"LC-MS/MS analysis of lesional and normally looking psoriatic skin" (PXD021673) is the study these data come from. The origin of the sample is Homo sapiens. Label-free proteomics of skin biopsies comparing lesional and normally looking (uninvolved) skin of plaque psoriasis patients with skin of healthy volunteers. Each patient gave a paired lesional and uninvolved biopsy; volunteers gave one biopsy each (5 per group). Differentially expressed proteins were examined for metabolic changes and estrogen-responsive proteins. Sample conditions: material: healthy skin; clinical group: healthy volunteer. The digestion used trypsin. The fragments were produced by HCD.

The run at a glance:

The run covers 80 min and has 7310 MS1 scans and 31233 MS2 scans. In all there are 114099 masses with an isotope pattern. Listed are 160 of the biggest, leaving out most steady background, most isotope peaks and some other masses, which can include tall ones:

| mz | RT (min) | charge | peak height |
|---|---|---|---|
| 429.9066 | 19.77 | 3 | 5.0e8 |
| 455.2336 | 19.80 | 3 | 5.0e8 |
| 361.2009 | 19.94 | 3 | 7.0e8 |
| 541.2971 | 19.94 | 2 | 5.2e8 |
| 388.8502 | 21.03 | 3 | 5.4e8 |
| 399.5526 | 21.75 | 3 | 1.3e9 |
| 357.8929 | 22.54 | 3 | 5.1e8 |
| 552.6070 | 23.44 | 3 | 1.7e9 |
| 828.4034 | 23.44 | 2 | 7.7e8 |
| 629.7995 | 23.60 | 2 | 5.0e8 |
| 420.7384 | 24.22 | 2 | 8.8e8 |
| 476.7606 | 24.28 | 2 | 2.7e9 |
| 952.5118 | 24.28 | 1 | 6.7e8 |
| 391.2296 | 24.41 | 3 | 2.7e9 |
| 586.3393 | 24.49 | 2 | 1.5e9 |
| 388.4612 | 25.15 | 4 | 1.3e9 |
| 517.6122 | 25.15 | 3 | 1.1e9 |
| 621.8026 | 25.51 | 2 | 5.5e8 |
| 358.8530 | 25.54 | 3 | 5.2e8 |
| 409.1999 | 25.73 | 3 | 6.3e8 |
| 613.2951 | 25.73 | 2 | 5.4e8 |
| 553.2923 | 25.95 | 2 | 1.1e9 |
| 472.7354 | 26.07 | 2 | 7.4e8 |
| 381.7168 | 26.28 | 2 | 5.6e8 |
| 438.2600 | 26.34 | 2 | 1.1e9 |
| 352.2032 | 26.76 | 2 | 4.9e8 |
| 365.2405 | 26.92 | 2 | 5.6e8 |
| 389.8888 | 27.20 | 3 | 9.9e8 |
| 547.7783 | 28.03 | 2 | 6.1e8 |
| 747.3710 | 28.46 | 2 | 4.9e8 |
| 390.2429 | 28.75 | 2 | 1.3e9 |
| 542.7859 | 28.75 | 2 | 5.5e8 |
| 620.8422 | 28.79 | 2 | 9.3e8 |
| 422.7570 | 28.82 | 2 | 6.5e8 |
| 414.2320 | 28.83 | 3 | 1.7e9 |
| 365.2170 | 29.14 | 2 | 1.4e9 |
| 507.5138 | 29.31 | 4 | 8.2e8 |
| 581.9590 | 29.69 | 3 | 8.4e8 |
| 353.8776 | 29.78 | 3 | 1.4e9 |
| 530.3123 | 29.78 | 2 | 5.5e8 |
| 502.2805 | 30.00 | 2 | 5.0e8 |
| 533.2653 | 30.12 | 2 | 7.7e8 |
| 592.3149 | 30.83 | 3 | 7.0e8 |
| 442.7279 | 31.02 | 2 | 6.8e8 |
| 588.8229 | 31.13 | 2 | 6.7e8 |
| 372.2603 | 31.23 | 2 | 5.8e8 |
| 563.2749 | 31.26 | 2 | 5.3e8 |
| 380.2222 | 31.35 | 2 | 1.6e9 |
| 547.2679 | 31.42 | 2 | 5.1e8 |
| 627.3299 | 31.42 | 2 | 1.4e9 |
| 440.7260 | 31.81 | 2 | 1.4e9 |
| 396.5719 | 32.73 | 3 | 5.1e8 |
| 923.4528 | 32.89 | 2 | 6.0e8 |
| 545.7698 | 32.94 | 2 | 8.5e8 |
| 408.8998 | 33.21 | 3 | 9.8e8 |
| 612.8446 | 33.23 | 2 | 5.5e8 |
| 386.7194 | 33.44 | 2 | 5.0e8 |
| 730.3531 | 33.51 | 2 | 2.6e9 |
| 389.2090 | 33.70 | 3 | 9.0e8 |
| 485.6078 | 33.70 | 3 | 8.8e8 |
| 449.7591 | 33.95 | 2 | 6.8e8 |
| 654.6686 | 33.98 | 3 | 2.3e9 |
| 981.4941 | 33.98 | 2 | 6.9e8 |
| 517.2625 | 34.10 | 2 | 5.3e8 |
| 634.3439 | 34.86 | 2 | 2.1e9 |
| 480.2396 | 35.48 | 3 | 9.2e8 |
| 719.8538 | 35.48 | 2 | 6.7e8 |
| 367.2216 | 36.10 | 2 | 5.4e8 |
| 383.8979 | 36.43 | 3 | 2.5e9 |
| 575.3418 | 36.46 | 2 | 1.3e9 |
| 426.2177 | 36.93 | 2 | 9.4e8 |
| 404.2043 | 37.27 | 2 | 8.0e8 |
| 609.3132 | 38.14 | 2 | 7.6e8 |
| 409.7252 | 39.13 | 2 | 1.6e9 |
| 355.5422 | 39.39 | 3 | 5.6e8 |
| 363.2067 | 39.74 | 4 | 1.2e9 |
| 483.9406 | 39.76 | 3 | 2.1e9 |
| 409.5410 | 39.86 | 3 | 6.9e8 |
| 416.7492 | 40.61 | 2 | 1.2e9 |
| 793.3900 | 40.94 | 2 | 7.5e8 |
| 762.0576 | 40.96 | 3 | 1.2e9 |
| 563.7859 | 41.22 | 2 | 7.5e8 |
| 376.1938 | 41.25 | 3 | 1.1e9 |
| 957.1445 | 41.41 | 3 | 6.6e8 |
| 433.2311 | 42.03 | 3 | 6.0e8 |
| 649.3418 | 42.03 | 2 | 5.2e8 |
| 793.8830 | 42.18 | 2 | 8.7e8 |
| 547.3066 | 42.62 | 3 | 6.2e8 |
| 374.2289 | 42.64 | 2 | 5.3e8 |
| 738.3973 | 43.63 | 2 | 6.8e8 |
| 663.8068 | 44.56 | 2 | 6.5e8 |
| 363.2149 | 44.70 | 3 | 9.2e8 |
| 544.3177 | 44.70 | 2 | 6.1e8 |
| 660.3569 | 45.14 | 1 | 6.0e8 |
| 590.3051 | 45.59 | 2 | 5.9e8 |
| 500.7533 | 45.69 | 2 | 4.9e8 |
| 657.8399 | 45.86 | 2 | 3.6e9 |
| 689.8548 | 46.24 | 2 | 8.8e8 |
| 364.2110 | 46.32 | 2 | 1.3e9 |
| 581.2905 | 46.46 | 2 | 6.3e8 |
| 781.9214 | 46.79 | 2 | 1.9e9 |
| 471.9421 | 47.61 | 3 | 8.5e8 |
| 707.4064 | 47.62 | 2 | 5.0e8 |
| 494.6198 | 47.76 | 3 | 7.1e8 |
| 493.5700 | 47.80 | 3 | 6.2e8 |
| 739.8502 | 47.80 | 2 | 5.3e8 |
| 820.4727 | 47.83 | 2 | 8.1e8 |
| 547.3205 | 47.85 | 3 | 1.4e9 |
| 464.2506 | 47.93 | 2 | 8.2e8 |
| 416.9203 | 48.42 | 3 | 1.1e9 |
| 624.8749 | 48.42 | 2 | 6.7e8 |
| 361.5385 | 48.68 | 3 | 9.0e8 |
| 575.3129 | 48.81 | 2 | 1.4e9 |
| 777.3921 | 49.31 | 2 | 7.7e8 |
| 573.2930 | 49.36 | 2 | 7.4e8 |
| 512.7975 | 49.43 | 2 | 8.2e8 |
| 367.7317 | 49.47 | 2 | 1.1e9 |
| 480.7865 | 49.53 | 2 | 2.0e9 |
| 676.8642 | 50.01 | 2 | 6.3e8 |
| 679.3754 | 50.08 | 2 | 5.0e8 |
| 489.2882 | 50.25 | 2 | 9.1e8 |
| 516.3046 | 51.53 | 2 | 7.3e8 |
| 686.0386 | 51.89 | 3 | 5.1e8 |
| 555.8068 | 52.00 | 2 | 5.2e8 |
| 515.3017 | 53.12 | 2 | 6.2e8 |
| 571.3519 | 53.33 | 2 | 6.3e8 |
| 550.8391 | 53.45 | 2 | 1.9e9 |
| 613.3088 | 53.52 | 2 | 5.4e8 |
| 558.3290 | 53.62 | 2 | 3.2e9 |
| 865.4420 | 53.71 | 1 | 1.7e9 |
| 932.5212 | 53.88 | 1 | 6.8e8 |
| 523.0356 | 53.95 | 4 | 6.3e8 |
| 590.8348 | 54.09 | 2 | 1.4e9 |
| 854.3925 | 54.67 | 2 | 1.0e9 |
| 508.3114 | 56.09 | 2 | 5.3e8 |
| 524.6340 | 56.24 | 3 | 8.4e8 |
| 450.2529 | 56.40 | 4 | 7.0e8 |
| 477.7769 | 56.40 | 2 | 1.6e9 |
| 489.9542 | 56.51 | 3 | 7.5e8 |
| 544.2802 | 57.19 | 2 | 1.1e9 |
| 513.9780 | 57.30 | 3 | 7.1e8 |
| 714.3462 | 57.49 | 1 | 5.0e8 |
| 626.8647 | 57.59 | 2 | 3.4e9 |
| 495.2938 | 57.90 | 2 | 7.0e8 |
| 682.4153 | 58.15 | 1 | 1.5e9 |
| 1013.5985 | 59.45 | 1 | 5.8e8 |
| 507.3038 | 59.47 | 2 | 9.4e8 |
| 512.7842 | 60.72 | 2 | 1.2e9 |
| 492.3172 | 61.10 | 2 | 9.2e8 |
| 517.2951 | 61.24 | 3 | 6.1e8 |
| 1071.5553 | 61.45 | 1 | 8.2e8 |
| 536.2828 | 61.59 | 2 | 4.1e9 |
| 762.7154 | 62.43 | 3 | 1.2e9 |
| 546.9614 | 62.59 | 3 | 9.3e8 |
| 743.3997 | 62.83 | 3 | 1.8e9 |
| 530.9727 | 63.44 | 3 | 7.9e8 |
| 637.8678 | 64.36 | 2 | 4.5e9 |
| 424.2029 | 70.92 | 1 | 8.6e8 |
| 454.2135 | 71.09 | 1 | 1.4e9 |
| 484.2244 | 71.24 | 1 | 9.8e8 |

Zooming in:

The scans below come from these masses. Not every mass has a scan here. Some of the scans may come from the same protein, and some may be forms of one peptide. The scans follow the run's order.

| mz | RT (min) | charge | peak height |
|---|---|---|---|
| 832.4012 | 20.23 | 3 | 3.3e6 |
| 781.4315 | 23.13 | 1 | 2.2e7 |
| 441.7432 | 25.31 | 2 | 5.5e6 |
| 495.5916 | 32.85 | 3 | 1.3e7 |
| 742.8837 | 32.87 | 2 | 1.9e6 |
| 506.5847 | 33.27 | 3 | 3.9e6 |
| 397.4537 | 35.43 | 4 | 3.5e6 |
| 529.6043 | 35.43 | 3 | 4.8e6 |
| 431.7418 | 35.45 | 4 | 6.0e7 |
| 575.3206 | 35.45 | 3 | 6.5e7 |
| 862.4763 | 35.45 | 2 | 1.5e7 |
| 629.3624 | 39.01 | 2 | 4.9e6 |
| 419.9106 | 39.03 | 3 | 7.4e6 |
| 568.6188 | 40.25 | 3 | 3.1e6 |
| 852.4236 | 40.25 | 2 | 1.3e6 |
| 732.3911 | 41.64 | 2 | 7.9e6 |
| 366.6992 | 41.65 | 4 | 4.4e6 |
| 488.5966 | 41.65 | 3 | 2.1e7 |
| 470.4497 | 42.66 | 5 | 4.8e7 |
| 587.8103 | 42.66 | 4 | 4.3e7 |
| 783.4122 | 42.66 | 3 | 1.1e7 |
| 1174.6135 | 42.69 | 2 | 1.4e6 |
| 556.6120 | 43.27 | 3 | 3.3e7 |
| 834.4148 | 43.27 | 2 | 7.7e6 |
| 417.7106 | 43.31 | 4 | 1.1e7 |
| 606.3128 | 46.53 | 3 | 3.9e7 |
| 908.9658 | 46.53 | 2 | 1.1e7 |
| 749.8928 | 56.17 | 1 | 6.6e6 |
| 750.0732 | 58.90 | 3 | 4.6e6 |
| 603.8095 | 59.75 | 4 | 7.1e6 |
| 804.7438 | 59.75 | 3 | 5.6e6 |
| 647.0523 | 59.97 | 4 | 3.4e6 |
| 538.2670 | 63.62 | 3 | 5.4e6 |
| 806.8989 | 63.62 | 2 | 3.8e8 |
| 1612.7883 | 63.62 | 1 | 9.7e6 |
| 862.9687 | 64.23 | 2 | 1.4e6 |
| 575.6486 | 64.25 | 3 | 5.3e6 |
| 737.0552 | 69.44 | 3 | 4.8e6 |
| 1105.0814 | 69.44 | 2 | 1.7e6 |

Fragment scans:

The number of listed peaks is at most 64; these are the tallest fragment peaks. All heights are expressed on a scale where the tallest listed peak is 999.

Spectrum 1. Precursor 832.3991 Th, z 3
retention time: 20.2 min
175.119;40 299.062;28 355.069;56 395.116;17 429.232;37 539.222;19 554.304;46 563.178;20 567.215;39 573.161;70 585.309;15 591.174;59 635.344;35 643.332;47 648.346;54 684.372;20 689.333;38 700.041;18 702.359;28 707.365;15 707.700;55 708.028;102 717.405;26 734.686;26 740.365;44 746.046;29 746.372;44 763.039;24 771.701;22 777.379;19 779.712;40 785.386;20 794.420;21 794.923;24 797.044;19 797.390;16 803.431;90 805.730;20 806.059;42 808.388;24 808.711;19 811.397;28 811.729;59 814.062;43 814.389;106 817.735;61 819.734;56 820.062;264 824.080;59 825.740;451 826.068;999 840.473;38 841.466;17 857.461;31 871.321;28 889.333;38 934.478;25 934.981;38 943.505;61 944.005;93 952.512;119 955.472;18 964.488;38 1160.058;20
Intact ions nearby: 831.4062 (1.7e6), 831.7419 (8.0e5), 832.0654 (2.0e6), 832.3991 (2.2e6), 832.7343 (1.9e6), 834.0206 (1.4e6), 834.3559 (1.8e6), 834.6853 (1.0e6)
ID: no confident match

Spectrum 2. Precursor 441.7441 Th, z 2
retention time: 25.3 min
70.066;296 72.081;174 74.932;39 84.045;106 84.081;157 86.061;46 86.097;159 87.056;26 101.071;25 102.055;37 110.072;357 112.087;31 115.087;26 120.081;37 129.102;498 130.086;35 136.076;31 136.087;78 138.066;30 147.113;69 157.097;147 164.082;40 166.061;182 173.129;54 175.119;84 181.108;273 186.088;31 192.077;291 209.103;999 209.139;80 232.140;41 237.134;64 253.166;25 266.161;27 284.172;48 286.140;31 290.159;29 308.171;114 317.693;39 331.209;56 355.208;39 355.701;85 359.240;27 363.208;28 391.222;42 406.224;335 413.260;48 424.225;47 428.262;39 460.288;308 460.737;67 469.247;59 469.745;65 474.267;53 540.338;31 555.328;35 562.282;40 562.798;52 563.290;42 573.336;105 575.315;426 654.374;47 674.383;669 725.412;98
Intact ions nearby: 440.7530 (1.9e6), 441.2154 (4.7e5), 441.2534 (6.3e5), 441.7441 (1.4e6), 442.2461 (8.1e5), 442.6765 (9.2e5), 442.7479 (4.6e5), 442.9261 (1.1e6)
ID: AHVDALRT
Match probability: 95%
From: Apolipoprotein A-I (APOA1, P02647)
Fragment matches: 209.103 -> b2, 674.383 -> y6, 575.315 -> y5, 110.072 -> Imm-H, 406.224 -> y7++, 460.288 -> y4, 181.108 -> a2, 72.081 -> Imm-V, 86.097 -> Imm-L/I, 308.171 -> b3, 209.139 -> HV-CO internal, 237.134 -> HV internal, 102.055 -> y1-H2O, 286.140 -> VDA internal, 112.087 -> Imm-R-NH3, 290.159 -> b3-H2O

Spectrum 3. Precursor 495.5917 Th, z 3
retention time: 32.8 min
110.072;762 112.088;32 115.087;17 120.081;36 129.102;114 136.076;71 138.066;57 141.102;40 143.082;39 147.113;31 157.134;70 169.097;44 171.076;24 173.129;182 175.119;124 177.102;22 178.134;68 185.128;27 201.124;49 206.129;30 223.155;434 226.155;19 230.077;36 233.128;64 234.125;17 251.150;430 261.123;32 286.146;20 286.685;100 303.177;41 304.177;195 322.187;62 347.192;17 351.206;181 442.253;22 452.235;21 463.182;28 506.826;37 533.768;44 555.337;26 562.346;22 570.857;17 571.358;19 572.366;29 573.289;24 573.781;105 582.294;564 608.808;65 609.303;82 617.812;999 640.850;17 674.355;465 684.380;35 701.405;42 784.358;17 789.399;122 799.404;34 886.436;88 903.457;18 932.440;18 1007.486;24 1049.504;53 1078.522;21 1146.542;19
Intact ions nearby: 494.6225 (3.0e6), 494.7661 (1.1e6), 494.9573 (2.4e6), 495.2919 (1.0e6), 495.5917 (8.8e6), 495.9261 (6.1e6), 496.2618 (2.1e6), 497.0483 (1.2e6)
ID: HLAPYSDELRQR
Match probability: 99%
From: Apolipoprotein A-I (APOA1, P02647)
Fragment matches: 617.812 -> y10++, 110.072 -> Imm-H, 674.355 -> y11++, 223.155 -> a2, 251.150 -> b2, 304.177 -> b3-H2O, 351.206 -> y5++, 175.119 -> y1, 573.781 -> y9-NH3++, 286.685 -> y4++, 886.436 -> y7-NH3, 609.303 -> y10-NH3++, 136.076 -> Imm-Y, 157.134 -> LA-CO internal, 608.808 -> y10-H2O++, 233.128 -> PY-CO internal, 322.187 -> b3, 1049.504 -> y8-NH3, 533.768 -> y8++, 169.097 -> AP internal, 701.405 -> y5, 303.177 -> y2, 141.102 -> AP-CO internal, 684.380 -> y5-NH3, 799.404 -> y6-NH3, 261.123 -> PY internal, 112.088 -> Imm-R-NH3, 572.366 -> y4, 463.182 -> PYSD internal, 185.128 -> LA internal, 555.337 -> y4-NH3, 573.289 -> y9-H2O++, 442.253 -> y3-NH3, 452.235 -> y7++, 903.457 -> y7, 784.358 -> b7

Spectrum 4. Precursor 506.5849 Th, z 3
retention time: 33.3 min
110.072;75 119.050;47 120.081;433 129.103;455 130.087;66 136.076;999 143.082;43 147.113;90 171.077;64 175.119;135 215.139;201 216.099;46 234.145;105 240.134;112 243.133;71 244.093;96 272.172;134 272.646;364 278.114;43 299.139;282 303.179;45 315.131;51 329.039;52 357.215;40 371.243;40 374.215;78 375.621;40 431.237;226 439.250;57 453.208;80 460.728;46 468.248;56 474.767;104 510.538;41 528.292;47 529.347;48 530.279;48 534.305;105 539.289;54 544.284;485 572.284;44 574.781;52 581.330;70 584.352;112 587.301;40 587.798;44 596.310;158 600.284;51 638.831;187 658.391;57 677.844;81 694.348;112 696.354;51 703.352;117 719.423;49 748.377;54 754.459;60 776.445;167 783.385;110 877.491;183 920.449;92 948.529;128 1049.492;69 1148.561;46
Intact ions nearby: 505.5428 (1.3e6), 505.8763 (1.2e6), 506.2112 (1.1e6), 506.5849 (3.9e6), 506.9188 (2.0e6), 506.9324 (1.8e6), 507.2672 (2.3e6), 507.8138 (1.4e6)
ID: YYNEATGGKYVPR
Match probability: 99%
From: Tubulin beta chain (TUBB, P07437) (or a close relative)
Fragment matches: 136.076 -> Imm-Y, 299.139 -> a2, 877.491 -> y8, 776.445 -> y7, 596.310 -> y11++, 175.119 -> y1, 272.172 -> y2, 948.529 -> y9, 534.305 -> y4, 474.767 -> y9++, 677.844 -> y12++, 439.250 -> y8++, 539.289 -> y10++, 315.131 -> NEA internal, 719.423 -> y6, 530.279 -> y10-H2O++, 216.099 -> TGG internal, 587.798 -> y11-NH3++, 371.243 -> y3, 587.301 -> y11-H2O++

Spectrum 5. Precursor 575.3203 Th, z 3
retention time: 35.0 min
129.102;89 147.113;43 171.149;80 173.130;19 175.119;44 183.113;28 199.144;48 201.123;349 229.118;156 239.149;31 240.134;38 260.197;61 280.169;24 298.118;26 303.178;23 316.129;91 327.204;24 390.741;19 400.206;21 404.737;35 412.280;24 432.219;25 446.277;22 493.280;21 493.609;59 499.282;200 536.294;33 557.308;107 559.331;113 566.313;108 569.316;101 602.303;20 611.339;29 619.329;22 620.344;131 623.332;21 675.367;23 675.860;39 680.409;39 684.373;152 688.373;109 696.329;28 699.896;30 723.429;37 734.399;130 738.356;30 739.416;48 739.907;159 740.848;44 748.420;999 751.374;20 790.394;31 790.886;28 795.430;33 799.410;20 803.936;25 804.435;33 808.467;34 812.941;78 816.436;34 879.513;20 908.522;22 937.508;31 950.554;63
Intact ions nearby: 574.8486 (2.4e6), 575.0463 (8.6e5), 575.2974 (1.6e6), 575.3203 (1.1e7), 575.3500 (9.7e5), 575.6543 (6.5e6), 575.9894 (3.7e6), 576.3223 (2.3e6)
ID: VEPLRAELQEGARQK
Match probability: 99%
From: Apolipoprotein A-I (APOA1, P02647)
Fragment matches: 748.420 -> y13++, 201.123 -> a2, 499.282 -> y13+++, 739.907 -> y13-NH3++, 229.118 -> b2, 559.331 -> y5, 688.373 -> y6, 569.316 -> p-H2O+++, 129.102 -> y1-H2O, 812.941 -> y14++, 739.416 -> y13-H2O++, 147.113 -> y1, 680.409 -> PLRAEL internal, 816.436 -> y7, 795.430 -> b7, 804.435 -> y14-NH3++, 699.896 -> y12++, 803.936 -> y14-H2O++, 280.169 -> y5++, 908.522 -> b8, 400.206 -> y7-NH3++, 799.410 -> y7-NH3

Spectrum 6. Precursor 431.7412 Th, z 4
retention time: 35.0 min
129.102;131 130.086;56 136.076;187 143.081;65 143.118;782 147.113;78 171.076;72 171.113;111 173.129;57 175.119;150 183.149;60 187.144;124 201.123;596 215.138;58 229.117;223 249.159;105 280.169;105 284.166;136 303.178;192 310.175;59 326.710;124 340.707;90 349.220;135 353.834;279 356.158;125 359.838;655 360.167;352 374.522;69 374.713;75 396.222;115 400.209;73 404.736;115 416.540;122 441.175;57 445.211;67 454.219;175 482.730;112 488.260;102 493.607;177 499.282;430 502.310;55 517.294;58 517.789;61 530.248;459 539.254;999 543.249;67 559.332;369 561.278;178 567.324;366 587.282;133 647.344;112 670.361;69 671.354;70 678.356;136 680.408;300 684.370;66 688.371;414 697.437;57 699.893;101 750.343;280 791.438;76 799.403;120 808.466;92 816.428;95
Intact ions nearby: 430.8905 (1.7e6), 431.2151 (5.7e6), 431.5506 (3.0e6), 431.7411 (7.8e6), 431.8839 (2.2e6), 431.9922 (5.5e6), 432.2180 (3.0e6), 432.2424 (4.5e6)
The same neutral mass as scan 5, in a different charge state and at about the same time. Shared peaks include scan 5's b2, y1, y5, y5++, y6, y7, y12++ and y13+++.
ID: VEPLRAELQEGARQK
Match probability: 99%
From: Apolipoprotein A-I (APOA1, P02647)
Fragment matches: 201.123 -> a2, 499.282 -> y13+++, 688.371 -> y6, 559.332 -> y5, 567.324 -> PLRAE internal, 680.408 -> PLRAEL internal, 229.117 -> b2, 129.102 -> y1-H2O, 799.403 -> y7-NH3, 647.344 -> b12++, 280.169 -> y5++, 699.893 -> y12++, 816.428 -> y7, 147.113 -> y1, 374.713 -> y13++++, 400.209 -> y7-NH3++, 670.361 -> y6-H2O, 130.086 -> y1-NH3, 502.310 -> y4

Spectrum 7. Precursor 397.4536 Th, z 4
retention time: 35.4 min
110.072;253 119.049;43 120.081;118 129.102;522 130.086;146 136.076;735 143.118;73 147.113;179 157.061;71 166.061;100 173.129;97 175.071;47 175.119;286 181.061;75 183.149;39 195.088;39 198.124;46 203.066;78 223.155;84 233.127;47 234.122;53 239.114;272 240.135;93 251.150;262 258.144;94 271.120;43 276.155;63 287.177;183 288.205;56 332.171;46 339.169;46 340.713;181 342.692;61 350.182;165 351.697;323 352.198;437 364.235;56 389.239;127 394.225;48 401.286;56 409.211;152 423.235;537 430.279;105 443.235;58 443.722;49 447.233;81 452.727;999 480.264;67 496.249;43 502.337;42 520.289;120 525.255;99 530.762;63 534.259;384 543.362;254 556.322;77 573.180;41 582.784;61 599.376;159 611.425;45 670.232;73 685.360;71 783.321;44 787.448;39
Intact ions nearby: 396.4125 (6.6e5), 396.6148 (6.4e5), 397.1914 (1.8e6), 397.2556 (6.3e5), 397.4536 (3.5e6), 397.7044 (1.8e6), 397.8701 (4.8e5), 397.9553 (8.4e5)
ID: THLAPYSDELRQ[+0.9840]R
Match probability: 98%
From: Apolipoprotein A-I (APOA1, P02647)
Fragment matches: 452.727 -> y7++, 136.076 -> Imm-Y, 423.235 -> b4, 352.198 -> b3, 534.259 -> y8++, 351.697 -> y5++, 175.119 -> y1, 239.114 -> b2, 251.150 -> HL internal, 110.072 -> Imm-H, 287.177 -> y4++, 409.211 -> y6++, 520.289 -> b5, 525.255 -> y8-H2O++, 223.155 -> HL-CO internal, 203.066 -> SD internal, 556.322 -> y4-NH3, 685.360 -> y5-NH3, 342.692 -> y5-H2O++, 582.784 -> y9++, 443.235 -> y3-NH3, 443.722 -> y7-H2O++, 175.071 -> SD-CO internal

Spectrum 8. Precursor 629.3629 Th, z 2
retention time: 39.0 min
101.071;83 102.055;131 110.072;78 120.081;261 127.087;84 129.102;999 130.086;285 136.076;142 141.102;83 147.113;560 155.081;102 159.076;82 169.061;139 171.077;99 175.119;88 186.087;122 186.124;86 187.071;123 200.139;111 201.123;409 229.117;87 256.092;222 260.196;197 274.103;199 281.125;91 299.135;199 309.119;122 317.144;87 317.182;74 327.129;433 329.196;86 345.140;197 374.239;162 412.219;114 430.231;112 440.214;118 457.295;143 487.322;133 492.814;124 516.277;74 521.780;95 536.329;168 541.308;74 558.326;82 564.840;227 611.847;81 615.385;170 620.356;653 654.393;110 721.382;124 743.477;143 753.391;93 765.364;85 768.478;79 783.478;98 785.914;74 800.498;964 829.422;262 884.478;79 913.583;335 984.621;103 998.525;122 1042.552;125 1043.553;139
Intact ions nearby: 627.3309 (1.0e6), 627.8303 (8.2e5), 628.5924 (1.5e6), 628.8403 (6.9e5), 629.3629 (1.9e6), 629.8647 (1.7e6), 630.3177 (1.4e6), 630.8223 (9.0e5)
ID: EGSALGKQLNLK
Match probability: 99%
From: Apolipoprotein A-I (APOA1, P02647)
Fragment matches: 129.102 -> y1-H2O, 800.498 -> y7, 620.356 -> p-H2O++, 147.113 -> y1, 327.129 -> b4-H2O, 913.583 -> y8, 130.086 -> y1-NH3, 564.840 -> y11++, 256.092 -> b3-H2O, 274.103 -> b3, 260.196 -> y2, 345.140 -> b4, 615.385 -> y5, 536.329 -> y10++, 374.239 -> y3, 743.477 -> y6, 457.295 -> y8++, 169.061 -> b2-H2O, 487.322 -> y4, 102.055 -> a1, 492.814 -> y9++, 187.071 -> b2, 998.525 -> b10, 440.214 -> b5-H2O, 984.621 -> y9, 783.478 -> y7-NH3, 753.391 -> b8-H2O, 317.144 -> a4, 186.124 -> GK internal, 101.071 -> Imm-Q, 159.076 -> a2, 884.478 -> b9

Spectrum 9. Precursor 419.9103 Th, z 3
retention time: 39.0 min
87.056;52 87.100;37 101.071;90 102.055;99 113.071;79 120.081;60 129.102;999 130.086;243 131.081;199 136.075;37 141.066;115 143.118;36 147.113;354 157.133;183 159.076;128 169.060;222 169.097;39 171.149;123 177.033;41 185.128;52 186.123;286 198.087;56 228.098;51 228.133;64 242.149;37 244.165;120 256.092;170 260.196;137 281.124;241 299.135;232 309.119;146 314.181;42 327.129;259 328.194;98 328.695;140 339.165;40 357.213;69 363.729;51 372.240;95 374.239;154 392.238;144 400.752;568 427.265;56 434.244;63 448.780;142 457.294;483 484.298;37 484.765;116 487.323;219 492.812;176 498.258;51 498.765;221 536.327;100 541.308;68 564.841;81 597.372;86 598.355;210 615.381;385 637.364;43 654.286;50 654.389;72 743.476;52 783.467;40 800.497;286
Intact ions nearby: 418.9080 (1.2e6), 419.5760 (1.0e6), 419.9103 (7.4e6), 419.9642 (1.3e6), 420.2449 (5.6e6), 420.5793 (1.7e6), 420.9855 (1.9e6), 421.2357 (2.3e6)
Same neutral mass as scan 8, in a different charge state and at about the same time. Recurring here: that scan's y4, y5, y6, y7, y8++, y9++, y10++ and y11++.
ID: EGSALGKQLNLK
Match probability: 99%
From: Apolipoprotein A-I (APOA1, P02647)
Fragment matches: 129.102 -> y1-H2O, 400.752 -> y7++, 457.294 -> y8++, 615.381 -> y5, 147.113 -> y1, 800.497 -> y7, 186.123 -> GK internal, 327.129 -> b4-H2O, 130.086 -> y1-NH3, 169.060 -> b2-H2O, 487.323 -> y4, 598.355 -> y5-NH3, 157.133 -> AL-CO internal, 492.812 -> y9++, 256.092 -> b3-H2O, 374.239 -> y3, 392.238 -> y7-NH3++, 448.780 -> y8-NH3++, 260.196 -> y2, 159.076 -> a2, 244.165 -> y4++, 536.327 -> y10++, 102.055 -> a1, 372.240 -> y6++, 101.071 -> Imm-Q, 564.841 -> y11++, 357.213 -> y3-NH3, 228.133 -> LN internal, 427.265 -> LGKQ internal, 743.476 -> y6, 185.128 -> AL internal, 87.056 -> Imm-N, 363.729 -> y6-NH3++, 314.181 -> GKQ internal, 783.467 -> y7-NH3, 484.298 -> y9-NH3++, 242.149 -> QL internal

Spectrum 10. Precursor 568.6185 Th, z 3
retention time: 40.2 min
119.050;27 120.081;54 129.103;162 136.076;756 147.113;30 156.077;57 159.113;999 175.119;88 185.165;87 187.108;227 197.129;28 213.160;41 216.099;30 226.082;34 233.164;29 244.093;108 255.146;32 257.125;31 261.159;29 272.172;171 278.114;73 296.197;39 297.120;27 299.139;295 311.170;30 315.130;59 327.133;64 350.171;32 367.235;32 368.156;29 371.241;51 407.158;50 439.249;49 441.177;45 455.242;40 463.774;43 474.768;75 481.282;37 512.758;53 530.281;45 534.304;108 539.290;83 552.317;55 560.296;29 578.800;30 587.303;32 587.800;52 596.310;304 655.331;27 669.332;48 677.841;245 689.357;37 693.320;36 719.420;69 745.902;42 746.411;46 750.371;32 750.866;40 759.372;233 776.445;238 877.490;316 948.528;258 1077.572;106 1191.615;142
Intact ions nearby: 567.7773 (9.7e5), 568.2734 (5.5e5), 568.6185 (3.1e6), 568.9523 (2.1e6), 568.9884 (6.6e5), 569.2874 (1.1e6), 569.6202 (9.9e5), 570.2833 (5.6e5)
Relative to scan 4, this peptide measures about 186.10 Da heavier. Recurring here: that scan's y7, y8, y8++, y9, y9++, y10++, y11++ and y12++.
ID: SVYYNEATGGKYVPR
Match probability: 99%
From: Tubulin beta chain (TUBB, P07437)
Fragment matches: 159.113 -> a2, 136.076 -> Imm-Y, 877.490 -> y8, 596.310 -> y11++, 299.139 -> YY-CO internal, 948.528 -> y9, 677.841 -> y12++, 776.445 -> y7, 759.372 -> y13++, 187.108 -> b2, 272.172 -> y2, 1191.615 -> y11, 244.093 -> NE internal, 534.304 -> y4, 1077.572 -> y10, 175.119 -> y1, 539.290 -> y10++, 474.768 -> y9++, 278.114 -> YN internal, 719.420 -> y6, 327.133 -> YY internal, 315.130 -> NEA internal, 587.800 -> y11-NH3++, 371.241 -> y3, 407.158 -> YNE internal, 439.249 -> y8++, 669.332 -> y12-NH3++, 441.177 -> YYN internal, 530.281 -> y10-H2O++, 750.866 -> y13-NH3++, 226.082 -> NE-H2O internal, 350.171 -> b3, 750.371 -> y13-H2O++, 255.146 -> y2-NH3, 587.303 -> y11-H2O++, 216.099 -> TGG internal, 197.129 -> VP internal, 297.120 -> NEA-H2O internal

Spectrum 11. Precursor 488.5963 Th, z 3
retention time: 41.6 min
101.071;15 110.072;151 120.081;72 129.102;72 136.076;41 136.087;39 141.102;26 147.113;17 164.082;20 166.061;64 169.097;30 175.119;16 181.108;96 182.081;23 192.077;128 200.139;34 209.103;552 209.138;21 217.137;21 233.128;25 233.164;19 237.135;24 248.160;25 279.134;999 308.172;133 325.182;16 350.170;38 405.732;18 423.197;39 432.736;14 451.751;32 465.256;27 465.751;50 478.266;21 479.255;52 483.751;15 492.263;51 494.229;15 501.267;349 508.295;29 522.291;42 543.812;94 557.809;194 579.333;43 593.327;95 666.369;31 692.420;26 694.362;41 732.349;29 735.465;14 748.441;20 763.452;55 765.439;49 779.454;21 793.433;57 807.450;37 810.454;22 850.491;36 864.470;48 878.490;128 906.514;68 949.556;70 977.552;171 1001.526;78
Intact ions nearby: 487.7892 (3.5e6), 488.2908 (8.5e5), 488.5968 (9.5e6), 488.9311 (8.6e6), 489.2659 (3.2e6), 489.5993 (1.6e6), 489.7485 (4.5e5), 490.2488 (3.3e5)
ID: AHVDALRTHLAPY
Match probability: 99%
From: Apolipoprotein A-I (APOA1, P02647)
Fragment matches: 279.134 -> y2, 209.103 -> b2, 501.267 -> b9++, 557.809 -> b10++, 110.072 -> Imm-H, 308.172 -> b3, 181.108 -> a2, 593.327 -> b11++, 1001.526 -> b9, 492.263 -> b9-H2O++, 864.470 -> b8, 136.076 -> Imm-Y, 423.197 -> b4, 350.170 -> y3, 169.097 -> AP internal, 508.295 -> LRTH internal, 141.102 -> AP-CO internal, 237.135 -> HV internal, 182.081 -> y1, 209.138 -> HV-CO internal, 432.736 -> b8++

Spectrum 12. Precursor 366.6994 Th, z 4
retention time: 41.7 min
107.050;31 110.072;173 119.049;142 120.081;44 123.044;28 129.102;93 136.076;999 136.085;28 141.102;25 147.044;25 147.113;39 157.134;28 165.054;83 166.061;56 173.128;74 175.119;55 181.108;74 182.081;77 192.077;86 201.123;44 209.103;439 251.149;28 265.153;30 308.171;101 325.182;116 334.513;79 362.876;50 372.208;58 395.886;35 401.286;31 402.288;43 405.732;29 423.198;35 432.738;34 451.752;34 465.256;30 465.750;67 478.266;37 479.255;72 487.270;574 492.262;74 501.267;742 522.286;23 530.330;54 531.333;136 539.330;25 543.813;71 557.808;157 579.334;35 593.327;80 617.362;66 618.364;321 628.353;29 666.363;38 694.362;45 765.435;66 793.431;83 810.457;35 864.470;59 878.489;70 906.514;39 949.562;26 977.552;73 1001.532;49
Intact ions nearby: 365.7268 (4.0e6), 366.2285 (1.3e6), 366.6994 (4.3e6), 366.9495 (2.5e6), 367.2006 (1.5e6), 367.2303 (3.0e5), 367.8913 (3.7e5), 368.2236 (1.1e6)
Same neutral mass as scan 11, in a different charge state and at about the same time. The peaks in common include scan 11's b4, b8, b8++, b9, b9++, b10++, b11++ and y1.
ID: AHVDALRTHLAPY
Match probability: 99%
From: Apolipoprotein A-I (APOA1, P02647)
Fragment matches: 136.076 -> Imm-Y, 501.267 -> b9++, 209.103 -> b2, 110.072 -> Imm-H, 557.808 -> b10++, 308.171 -> b3, 593.327 -> b11++, 334.513 -> b9+++, 182.081 -> y1, 181.108 -> a2, 492.262 -> b9-H2O++, 864.470 -> b8, 372.208 -> b10+++, 1001.532 -> b9, 423.198 -> b4, 395.886 -> b11+++, 432.738 -> b8++, 251.149 -> HL internal

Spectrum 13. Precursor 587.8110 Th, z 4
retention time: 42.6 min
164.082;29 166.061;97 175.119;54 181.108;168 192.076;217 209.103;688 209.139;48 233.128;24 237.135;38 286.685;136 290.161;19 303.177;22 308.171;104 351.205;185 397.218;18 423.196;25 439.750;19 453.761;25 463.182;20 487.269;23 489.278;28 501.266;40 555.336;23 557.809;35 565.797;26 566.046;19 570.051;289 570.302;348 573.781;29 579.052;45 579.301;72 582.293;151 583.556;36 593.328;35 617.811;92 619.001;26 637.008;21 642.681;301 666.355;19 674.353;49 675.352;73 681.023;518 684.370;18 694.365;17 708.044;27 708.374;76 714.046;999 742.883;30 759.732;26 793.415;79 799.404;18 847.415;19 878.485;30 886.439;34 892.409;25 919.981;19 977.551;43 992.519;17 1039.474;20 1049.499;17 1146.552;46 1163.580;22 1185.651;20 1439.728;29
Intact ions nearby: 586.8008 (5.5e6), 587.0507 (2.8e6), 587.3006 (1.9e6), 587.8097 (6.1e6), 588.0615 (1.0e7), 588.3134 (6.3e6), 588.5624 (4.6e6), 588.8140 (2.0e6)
Against scan 3, the neutral mass is about 863.46 Da heavier. Recurring here: that scan's y1, y2, y4++, y5++, y10++ and y11++. Shifted by that mass: scan 3's b3 to 1185.651 (b11 here).
ID: AHVDALRTHLAPYSDELRQR
Match probability: 99%
From: Apolipoprotein A-I (APOA1, P02647)
Fragment matches: 714.046 -> y18+++, 209.103 -> b2, 681.023 -> y17+++, 570.302 -> y19++++ iso1, 642.681 -> y16+++, 570.051 -> y19++++, 351.205 -> y5++, 181.108 -> a2, 582.293 -> y9++, 286.685 -> y4++, 308.171 -> b3, 617.811 -> y10++, 175.119 -> y1, 674.353 -> y11++, 209.139 -> HV-CO internal, 1146.552 -> y9-NH3, 501.266 -> b9++, 237.135 -> HV internal, 583.556 -> p-NH3++++, 593.328 -> b11++, 557.809 -> b10++, 886.439 -> y7-NH3, 742.883 -> y12++, 573.781 -> y9-NH3++, 619.001 -> y15+++, 759.732 -> y19+++, 423.196 -> b4, 555.336 -> y4-NH3, 303.177 -> y2, 1163.580 -> y9, 463.182 -> PYSD internal, 1185.651 -> b11, 290.161 -> b3-H2O, 799.404 -> y6-NH3, 1049.499 -> y8-NH3

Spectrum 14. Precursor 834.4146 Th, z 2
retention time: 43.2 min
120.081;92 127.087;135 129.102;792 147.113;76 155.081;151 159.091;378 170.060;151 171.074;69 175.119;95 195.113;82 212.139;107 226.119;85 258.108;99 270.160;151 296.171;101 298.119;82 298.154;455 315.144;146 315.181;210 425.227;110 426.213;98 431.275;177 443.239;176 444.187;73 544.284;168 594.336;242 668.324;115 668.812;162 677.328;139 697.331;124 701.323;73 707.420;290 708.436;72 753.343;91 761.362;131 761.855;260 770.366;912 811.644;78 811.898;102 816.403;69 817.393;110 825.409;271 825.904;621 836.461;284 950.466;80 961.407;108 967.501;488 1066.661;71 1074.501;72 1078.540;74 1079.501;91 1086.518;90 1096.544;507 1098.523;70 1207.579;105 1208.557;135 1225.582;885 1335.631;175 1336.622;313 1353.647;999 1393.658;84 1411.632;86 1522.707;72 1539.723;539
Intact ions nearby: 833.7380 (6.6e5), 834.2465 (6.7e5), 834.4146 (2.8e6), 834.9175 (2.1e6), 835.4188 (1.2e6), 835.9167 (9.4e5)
ID: KWQEEMELYRQK
Match probability: 99%
From: Apolipoprotein A-I (APOA1, P02647)
Fragment matches: 1353.647 -> y10, 770.366 -> y11++, 1225.582 -> y9, 129.102 -> y1-H2O, 825.904 -> p-NH3++, 1539.723 -> y11, 1096.544 -> y8, 967.501 -> y7, 298.154 -> b2-NH3, 159.091 -> Imm-W, 1336.622 -> y10-NH3, 707.420 -> y5, 836.461 -> y6, 825.409 -> p-H2O++, 761.855 -> y11-NH3++, 594.336 -> y4, 315.181 -> b2, 431.275 -> y3, 443.239 -> b3, 1335.631 -> y10-H2O, 668.812 -> y10-NH3++, 315.144 -> WQ internal, 677.328 -> y10++, 1208.557 -> y9-NH3, 761.362 -> b11++, 697.331 -> b10++, 668.324 -> y10-H2O++, 425.227 -> b3-H2O, 961.407 -> b7, 1207.579 -> y9-H2O, 258.108 -> QE internal, 426.213 -> b3-NH3, 1393.658 -> b10, 950.466 -> y7-NH3, 147.113 -> y1, 1078.540 -> y8-H2O, 701.323 -> b5, 444.187 -> WQE internal, 1522.707 -> y11-NH3, 1074.501 -> b8

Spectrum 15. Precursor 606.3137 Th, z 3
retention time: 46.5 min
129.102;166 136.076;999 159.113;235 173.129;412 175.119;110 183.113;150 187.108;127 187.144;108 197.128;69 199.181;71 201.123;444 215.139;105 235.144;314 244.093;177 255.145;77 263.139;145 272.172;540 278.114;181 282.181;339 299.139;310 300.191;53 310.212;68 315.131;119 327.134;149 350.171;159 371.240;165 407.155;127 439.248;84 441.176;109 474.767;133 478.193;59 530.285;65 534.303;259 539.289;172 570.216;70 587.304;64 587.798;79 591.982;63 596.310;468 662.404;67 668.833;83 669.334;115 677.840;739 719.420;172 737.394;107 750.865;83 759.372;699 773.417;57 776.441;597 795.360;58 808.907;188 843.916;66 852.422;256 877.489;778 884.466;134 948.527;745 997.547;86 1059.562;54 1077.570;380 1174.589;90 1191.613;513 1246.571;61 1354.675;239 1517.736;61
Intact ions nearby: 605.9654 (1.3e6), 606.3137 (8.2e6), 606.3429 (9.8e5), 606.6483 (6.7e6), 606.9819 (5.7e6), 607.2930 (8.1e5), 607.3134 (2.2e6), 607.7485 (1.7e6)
Against scan 10, this peptide measures about 113.09 Da heavier. Recurring here: that scan's y9, y9++, y10, y10++, y11, y11++, y12++ and y13++. Shifted by that mass: scan 10's b2 to 300.191 (b3 here).
ID: ISVYYNEATGGKYVPR
Match probability: 99%
From: Tubulin beta chain (TUBB, P07437)
Fragment matches: 136.076 -> Imm-Y, 877.489 -> y8, 948.527 -> y9, 677.840 -> y12++, 759.372 -> y13++, 776.441 -> y7, 272.172 -> y2, 1191.613 -> y11, 596.310 -> y11++, 201.123 -> b2, 173.129 -> a2, 1077.570 -> y10, 282.181 -> b3-H2O, 235.144 -> VY-CO internal, 299.139 -> YY-CO internal, 534.303 -> y4, 852.422 -> y15++, 1354.675 -> y12, 159.113 -> SV-CO internal, 808.907 -> y14++, 278.114 -> YN internal, 244.093 -> NE internal, 719.420 -> y6, 539.289 -> y10++, 371.240 -> y3, 350.171 -> SVY internal, 183.113 -> b2-H2O, 327.134 -> YY internal, 263.139 -> VY internal, 474.767 -> y9++, 187.108 -> SV internal, 407.155 -> YNE internal, 315.131 -> NEA internal, 669.334 -> y12-NH3++, 175.119 -> y1, 441.176 -> YYN internal, 1174.589 -> y11-NH3, 439.248 -> y8++, 668.833 -> y12-H2O++, 750.865 -> y13-NH3++, 587.798 -> y11-NH3++, 255.145 -> y2-NH3, 570.216 -> YYNE internal, 197.128 -> VP internal, 662.404 -> y5, 843.916 -> y15-NH3++, 530.285 -> y10-H2O++, 587.304 -> y11-H2O++, 1517.736 -> y13, 478.193 -> YNEA internal, 1059.562 -> y10-H2O, 300.191 -> b3

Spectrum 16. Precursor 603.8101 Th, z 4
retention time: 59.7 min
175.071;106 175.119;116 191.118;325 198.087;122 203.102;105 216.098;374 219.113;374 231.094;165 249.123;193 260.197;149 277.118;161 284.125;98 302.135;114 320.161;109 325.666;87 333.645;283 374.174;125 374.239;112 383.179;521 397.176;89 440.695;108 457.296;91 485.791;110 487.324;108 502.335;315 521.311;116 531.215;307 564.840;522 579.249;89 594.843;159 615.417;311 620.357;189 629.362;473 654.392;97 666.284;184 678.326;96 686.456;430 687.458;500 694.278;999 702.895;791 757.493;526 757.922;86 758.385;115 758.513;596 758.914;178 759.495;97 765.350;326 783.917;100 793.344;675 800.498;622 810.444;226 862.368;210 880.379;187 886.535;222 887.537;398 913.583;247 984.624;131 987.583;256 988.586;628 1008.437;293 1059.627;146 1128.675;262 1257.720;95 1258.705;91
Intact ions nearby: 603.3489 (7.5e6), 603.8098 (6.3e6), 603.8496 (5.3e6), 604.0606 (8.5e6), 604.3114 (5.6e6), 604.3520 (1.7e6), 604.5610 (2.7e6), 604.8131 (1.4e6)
Relative to scan 8, the neutral mass is about 1154.50 Da heavier. The peaks in common include scan 8's y2, y3, y4, y7, y8, y8++, y9 and y11++.
ID: DSGRDYVSQFEGSALGKQLNLK
Match probability: 99%
From: Apolipoprotein A-I (APOA1, P02647)
Fragment matches: 694.278 -> b6, 702.895 -> y13++, 793.344 -> b7, 800.498 -> y7, 564.840 -> y11++, 629.362 -> y12++, 216.098 -> SQ internal, 765.350 -> a7, 531.215 -> b5, 1008.437 -> b9, 1128.675 -> y11, 913.583 -> y8, 810.444 -> y15++, 862.368 -> b8-H2O, 249.123 -> FE-CO internal, 620.357 -> y12-H2O++, 880.379 -> b8, 666.284 -> a6, 277.118 -> FE internal, 260.197 -> y2, 984.624 -> y9, 198.087 -> SQ-H2O internal, 374.239 -> y3, 440.695 -> b8++, 487.324 -> y4, 175.071 -> a2, 1257.720 -> y12, 457.296 -> y8++, 397.176 -> b7++, 757.922 -> y14-H2O++

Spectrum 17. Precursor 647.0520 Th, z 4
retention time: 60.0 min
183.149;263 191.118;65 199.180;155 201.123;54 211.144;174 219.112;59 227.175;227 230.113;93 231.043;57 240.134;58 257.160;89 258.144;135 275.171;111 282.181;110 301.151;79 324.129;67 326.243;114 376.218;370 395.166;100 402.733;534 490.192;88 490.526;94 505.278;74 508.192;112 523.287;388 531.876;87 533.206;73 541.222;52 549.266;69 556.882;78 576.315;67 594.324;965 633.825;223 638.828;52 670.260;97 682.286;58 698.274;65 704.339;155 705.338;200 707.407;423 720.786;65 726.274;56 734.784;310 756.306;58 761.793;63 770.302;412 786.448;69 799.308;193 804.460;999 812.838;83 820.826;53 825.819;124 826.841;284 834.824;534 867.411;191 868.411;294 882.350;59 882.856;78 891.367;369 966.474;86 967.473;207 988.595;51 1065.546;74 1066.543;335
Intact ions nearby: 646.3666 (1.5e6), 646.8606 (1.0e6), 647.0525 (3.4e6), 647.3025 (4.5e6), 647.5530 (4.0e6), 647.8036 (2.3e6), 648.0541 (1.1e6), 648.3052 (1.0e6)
ID: no peptide assigned

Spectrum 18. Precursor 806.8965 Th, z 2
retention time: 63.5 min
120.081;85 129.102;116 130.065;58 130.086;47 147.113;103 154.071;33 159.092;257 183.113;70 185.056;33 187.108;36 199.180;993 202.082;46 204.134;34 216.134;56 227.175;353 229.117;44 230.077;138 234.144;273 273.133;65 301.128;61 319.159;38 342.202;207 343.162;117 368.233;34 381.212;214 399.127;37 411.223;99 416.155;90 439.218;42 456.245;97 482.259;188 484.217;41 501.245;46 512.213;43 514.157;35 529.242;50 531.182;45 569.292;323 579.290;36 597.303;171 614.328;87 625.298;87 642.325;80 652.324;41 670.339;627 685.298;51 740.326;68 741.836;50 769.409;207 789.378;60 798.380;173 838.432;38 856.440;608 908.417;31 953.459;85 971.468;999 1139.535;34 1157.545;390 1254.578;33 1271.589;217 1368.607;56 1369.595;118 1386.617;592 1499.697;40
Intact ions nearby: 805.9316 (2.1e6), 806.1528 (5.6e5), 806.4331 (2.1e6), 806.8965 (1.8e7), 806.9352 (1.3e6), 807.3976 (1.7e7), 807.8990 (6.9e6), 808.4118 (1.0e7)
ID: LLDNWDSVTSTFSK
Match probability: 99%
From: Apolipoprotein A-I (APOA1, P02647)
Fragment matches: 971.468 -> y9, 199.180 -> a2, 670.339 -> y6, 856.440 -> y8, 1386.617 -> y12, 1157.545 -> y10, 227.175 -> b2, 569.292 -> y5, 234.144 -> y2, 159.092 -> Imm-W, 1271.589 -> y11, 381.212 -> y3, 342.202 -> b3, 769.409 -> y7, 482.259 -> y4, 798.380 -> p-NH3++, 230.077 -> DN internal, 1369.595 -> y12-NH3, 343.162 -> LDN internal, 129.102 -> y1-H2O, 147.113 -> y1, 456.245 -> b4, 416.155 -> DNW internal, 614.328 -> a5, 625.298 -> b5-NH3, 953.459 -> y9-H2O, 120.081 -> Imm-F, 642.325 -> b5, 740.326 -> b6-NH3, 273.133 -> NW-CO internal, 301.128 -> NW internal, 216.134 -> y2-H2O, 1368.607 -> y12-H2O, 685.298 -> y12-NH3++, 529.242 -> LDNW internal, 741.836 -> y13-NH3++, 130.086 -> y1-NH3, 202.082 -> DN-CO internal, 531.182 -> DNWD internal, 229.117 -> LD internal, 439.218 -> b4-NH3, 652.324 -> y6-H2O, 1499.697 -> y13, 838.432 -> y8-H2O, 187.108 -> SV internal, 1139.535 -> y10-H2O

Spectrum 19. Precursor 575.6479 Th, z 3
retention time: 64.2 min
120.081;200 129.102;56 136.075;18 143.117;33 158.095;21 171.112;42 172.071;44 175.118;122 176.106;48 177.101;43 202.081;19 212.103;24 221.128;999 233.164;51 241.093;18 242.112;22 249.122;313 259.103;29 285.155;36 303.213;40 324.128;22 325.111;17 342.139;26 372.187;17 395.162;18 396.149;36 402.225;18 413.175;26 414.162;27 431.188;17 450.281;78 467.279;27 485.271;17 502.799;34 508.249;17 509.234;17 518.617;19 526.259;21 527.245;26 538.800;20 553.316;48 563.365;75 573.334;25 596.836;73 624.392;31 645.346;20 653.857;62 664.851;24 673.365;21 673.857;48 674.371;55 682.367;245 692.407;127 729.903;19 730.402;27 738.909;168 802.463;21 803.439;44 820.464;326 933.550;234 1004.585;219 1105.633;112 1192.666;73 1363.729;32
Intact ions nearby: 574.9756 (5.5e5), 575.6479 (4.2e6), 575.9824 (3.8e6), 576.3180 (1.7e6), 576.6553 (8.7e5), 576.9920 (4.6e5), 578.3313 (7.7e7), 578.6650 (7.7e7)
ID: TFIGNSTAIQELFKR
Match probability: 99%
From: Tubulin beta chain (TUBB, P07437) (or a close relative)
Fragment matches: 221.128 -> a2, 820.464 -> y6, 249.122 -> b2, 682.367 -> y12++, 933.550 -> y7, 1004.585 -> y8, 120.081 -> Imm-F, 738.909 -> y13++, 692.407 -> y5, 175.118 -> y1, 1105.633 -> y9, 450.281 -> y3, 563.365 -> y4, 596.836 -> y10++, 1192.666 -> y10, 653.857 -> y11++, 553.316 -> y9++, 673.857 -> y12-NH3++, 803.439 -> y6-NH3, 172.071 -> GN internal, 171.112 -> IG internal, 303.213 -> y2, 285.155 -> IGN internal, 502.799 -> y8++, 143.117 -> IG-CO internal, 1363.729 -> y12, 259.103 -> GNS internal, 467.279 -> y7++, 730.402 -> y13-NH3++, 673.365 -> y12-H2O++, 645.346 -> y11-NH3++, 202.081 -> NS internal, 729.903 -> y13-H2O++, 402.225 -> y6-NH3++, 241.093 -> GNS-H2O internal, 372.187 -> IGNS internal

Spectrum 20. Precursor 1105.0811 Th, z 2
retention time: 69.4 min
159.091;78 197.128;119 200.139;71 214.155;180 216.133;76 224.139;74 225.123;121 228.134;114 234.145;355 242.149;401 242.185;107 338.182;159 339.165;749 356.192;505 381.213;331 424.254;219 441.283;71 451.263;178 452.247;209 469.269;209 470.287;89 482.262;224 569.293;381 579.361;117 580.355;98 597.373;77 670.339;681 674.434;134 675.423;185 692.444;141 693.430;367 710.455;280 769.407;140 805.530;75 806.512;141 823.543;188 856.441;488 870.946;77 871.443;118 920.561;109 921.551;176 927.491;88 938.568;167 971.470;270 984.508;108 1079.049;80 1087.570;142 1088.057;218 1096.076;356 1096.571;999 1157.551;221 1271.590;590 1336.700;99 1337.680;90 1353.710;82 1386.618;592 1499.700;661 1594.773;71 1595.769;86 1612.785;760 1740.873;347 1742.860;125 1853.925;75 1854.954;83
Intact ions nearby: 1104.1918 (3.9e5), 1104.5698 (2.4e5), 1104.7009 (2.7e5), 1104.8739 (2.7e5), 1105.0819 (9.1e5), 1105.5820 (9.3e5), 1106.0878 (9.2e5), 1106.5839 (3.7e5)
Compared with scan 18, the neutral mass is about 596.37 Da heavier. Recurring here: that scan's y6, y7, y8, y9, y10, y11, y12 and y13. Shifted by that mass: scan 18's b2 to 823.543 (b7 here), b3 to 938.568 (b8 here).
ID: QLNLKLLDNWDSVTSTFSK
Match probability: 99%
From: Apolipoprotein A-I (APOA1, P02647)
Fragment matches: 1096.571 -> p-NH3++, 1612.785 -> y14, 339.165 -> b3-NH3, 670.339 -> y6, 1499.700 -> y13, 1386.618 -> y12, 1271.590 -> y11, 356.192 -> b3, 856.441 -> y8, 242.149 -> b2, 569.293 -> y5, 693.430 -> b6-NH3, 1096.076 -> p-H2O++, 234.145 -> y2, 1740.873 -> y15, 381.213 -> y3, 710.455 -> b6, 971.470 -> y9, 482.262 -> y4, 1157.551 -> y10, 452.247 -> b4-NH3, 823.543 -> b7, 214.155 -> a2, 451.263 -> b4-H2O, 921.551 -> b8-NH3, 938.568 -> b8, 338.182 -> b3-H2O, 806.512 -> b7-NH3, 692.444 -> b6-H2O, 769.407 -> y7, 225.123 -> b2-NH3, 871.443 -> y15++ iso1, 579.361 -> b5-H2O, 228.134 -> LN internal, 920.561 -> b8-H2O, 984.508 -> y17++, 242.185 -> LK internal, 1336.700 -> b11-NH3, 927.491 -> y16++, 1595.769 -> y14-NH3, 1353.710 -> b11, 159.091 -> Imm-W, 870.946 -> y15++, 597.373 -> b5, 216.133 -> y2-H2O, 805.530 -> b7-H2O, 224.139 -> b2-H2O, 200.139 -> LN-CO internal, 1594.773 -> y14-H2O

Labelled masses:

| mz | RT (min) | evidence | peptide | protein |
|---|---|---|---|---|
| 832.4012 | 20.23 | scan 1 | unassigned | - |
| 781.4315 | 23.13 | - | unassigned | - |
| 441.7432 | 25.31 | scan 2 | AHVDALRT | APOA1 |
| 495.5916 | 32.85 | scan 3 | HLAPYSDELRQR | APOA1 |
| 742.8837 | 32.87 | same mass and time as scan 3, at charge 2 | HLAPYSDELRQR | APOA1 |
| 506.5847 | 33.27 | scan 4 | YYNEATGGKYVPR | TUBB (or a close relative) |
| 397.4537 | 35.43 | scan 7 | THLAPYSDELRQ[+0.9840]R | APOA1 |
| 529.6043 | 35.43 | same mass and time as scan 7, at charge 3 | THLAPYSDELRQ[+0.9840]R | APOA1 |
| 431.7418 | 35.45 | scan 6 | VEPLRAELQEGARQK | APOA1 |
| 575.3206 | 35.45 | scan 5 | VEPLRAELQEGARQK | APOA1 |
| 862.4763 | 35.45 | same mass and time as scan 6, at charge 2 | VEPLRAELQEGARQK | APOA1 |
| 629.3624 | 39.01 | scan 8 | EGSALGKQLNLK | APOA1 |
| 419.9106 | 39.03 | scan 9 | EGSALGKQLNLK | APOA1 |
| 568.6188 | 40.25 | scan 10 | SVYYNEATGGKYVPR | TUBB |
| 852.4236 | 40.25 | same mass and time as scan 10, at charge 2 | SVYYNEATGGKYVPR | TUBB |
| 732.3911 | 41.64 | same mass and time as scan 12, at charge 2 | AHVDALRTHLAPY | APOA1 |
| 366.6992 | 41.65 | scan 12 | AHVDALRTHLAPY | APOA1 |
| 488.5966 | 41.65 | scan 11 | AHVDALRTHLAPY | APOA1 |
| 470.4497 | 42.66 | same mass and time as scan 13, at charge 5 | AHVDALRTHLAPYSDELRQR | APOA1 |
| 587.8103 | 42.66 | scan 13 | AHVDALRTHLAPYSDELRQR | APOA1 |
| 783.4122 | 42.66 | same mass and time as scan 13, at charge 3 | AHVDALRTHLAPYSDELRQR | APOA1 |
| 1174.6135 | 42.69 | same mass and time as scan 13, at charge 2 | AHVDALRTHLAPYSDELRQR | APOA1 |
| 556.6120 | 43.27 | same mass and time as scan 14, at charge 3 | KWQEEMELYRQK | APOA1 |
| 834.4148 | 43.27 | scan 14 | KWQEEMELYRQK | APOA1 |
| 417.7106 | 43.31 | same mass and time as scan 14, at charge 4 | KWQEEMELYRQK | APOA1 |
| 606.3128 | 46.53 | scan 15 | ISVYYNEATGGKYVPR | TUBB |
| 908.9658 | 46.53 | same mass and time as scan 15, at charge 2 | ISVYYNEATGGKYVPR | TUBB |
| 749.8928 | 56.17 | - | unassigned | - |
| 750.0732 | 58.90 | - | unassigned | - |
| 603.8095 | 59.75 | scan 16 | DSGRDYVSQFEGSALGKQLNLK | APOA1 |
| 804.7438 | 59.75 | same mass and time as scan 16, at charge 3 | DSGRDYVSQFEGSALGKQLNLK | APOA1 |
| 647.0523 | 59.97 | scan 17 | unassigned | - |
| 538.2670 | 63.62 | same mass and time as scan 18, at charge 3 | LLDNWDSVTSTFSK | APOA1 |
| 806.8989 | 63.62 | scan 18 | LLDNWDSVTSTFSK | APOA1 |
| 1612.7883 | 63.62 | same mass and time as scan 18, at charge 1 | LLDNWDSVTSTFSK | APOA1 |
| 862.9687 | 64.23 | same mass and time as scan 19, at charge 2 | TFIGNSTAIQELFKR | TUBB (or a close relative) |
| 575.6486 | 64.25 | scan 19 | TFIGNSTAIQELFKR | TUBB (or a close relative) |
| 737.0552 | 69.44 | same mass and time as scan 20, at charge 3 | QLNLKLLDNWDSVTSTFSK | APOA1 |
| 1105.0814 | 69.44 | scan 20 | QLNLKLLDNWDSVTSTFSK | APOA1 |

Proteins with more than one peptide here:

- Scans 2, 3, 5, 6, 7, 8, 9, 11, 12, 13, 14, 16, 18 and 20: 11 peptides of Apolipoprotein A-I (APOA1, P02647). These scans cover residues 48-83, 131-157 and 178-197 of its 267 residues.
- Scans 4, 10, 15 and 19: 4 peptides of Tubulin beta chain (TUBB, P07437). These scans cover residues 47-62 and 366-380 of its 444 residues. 2 of the peptides could also come from a close relative.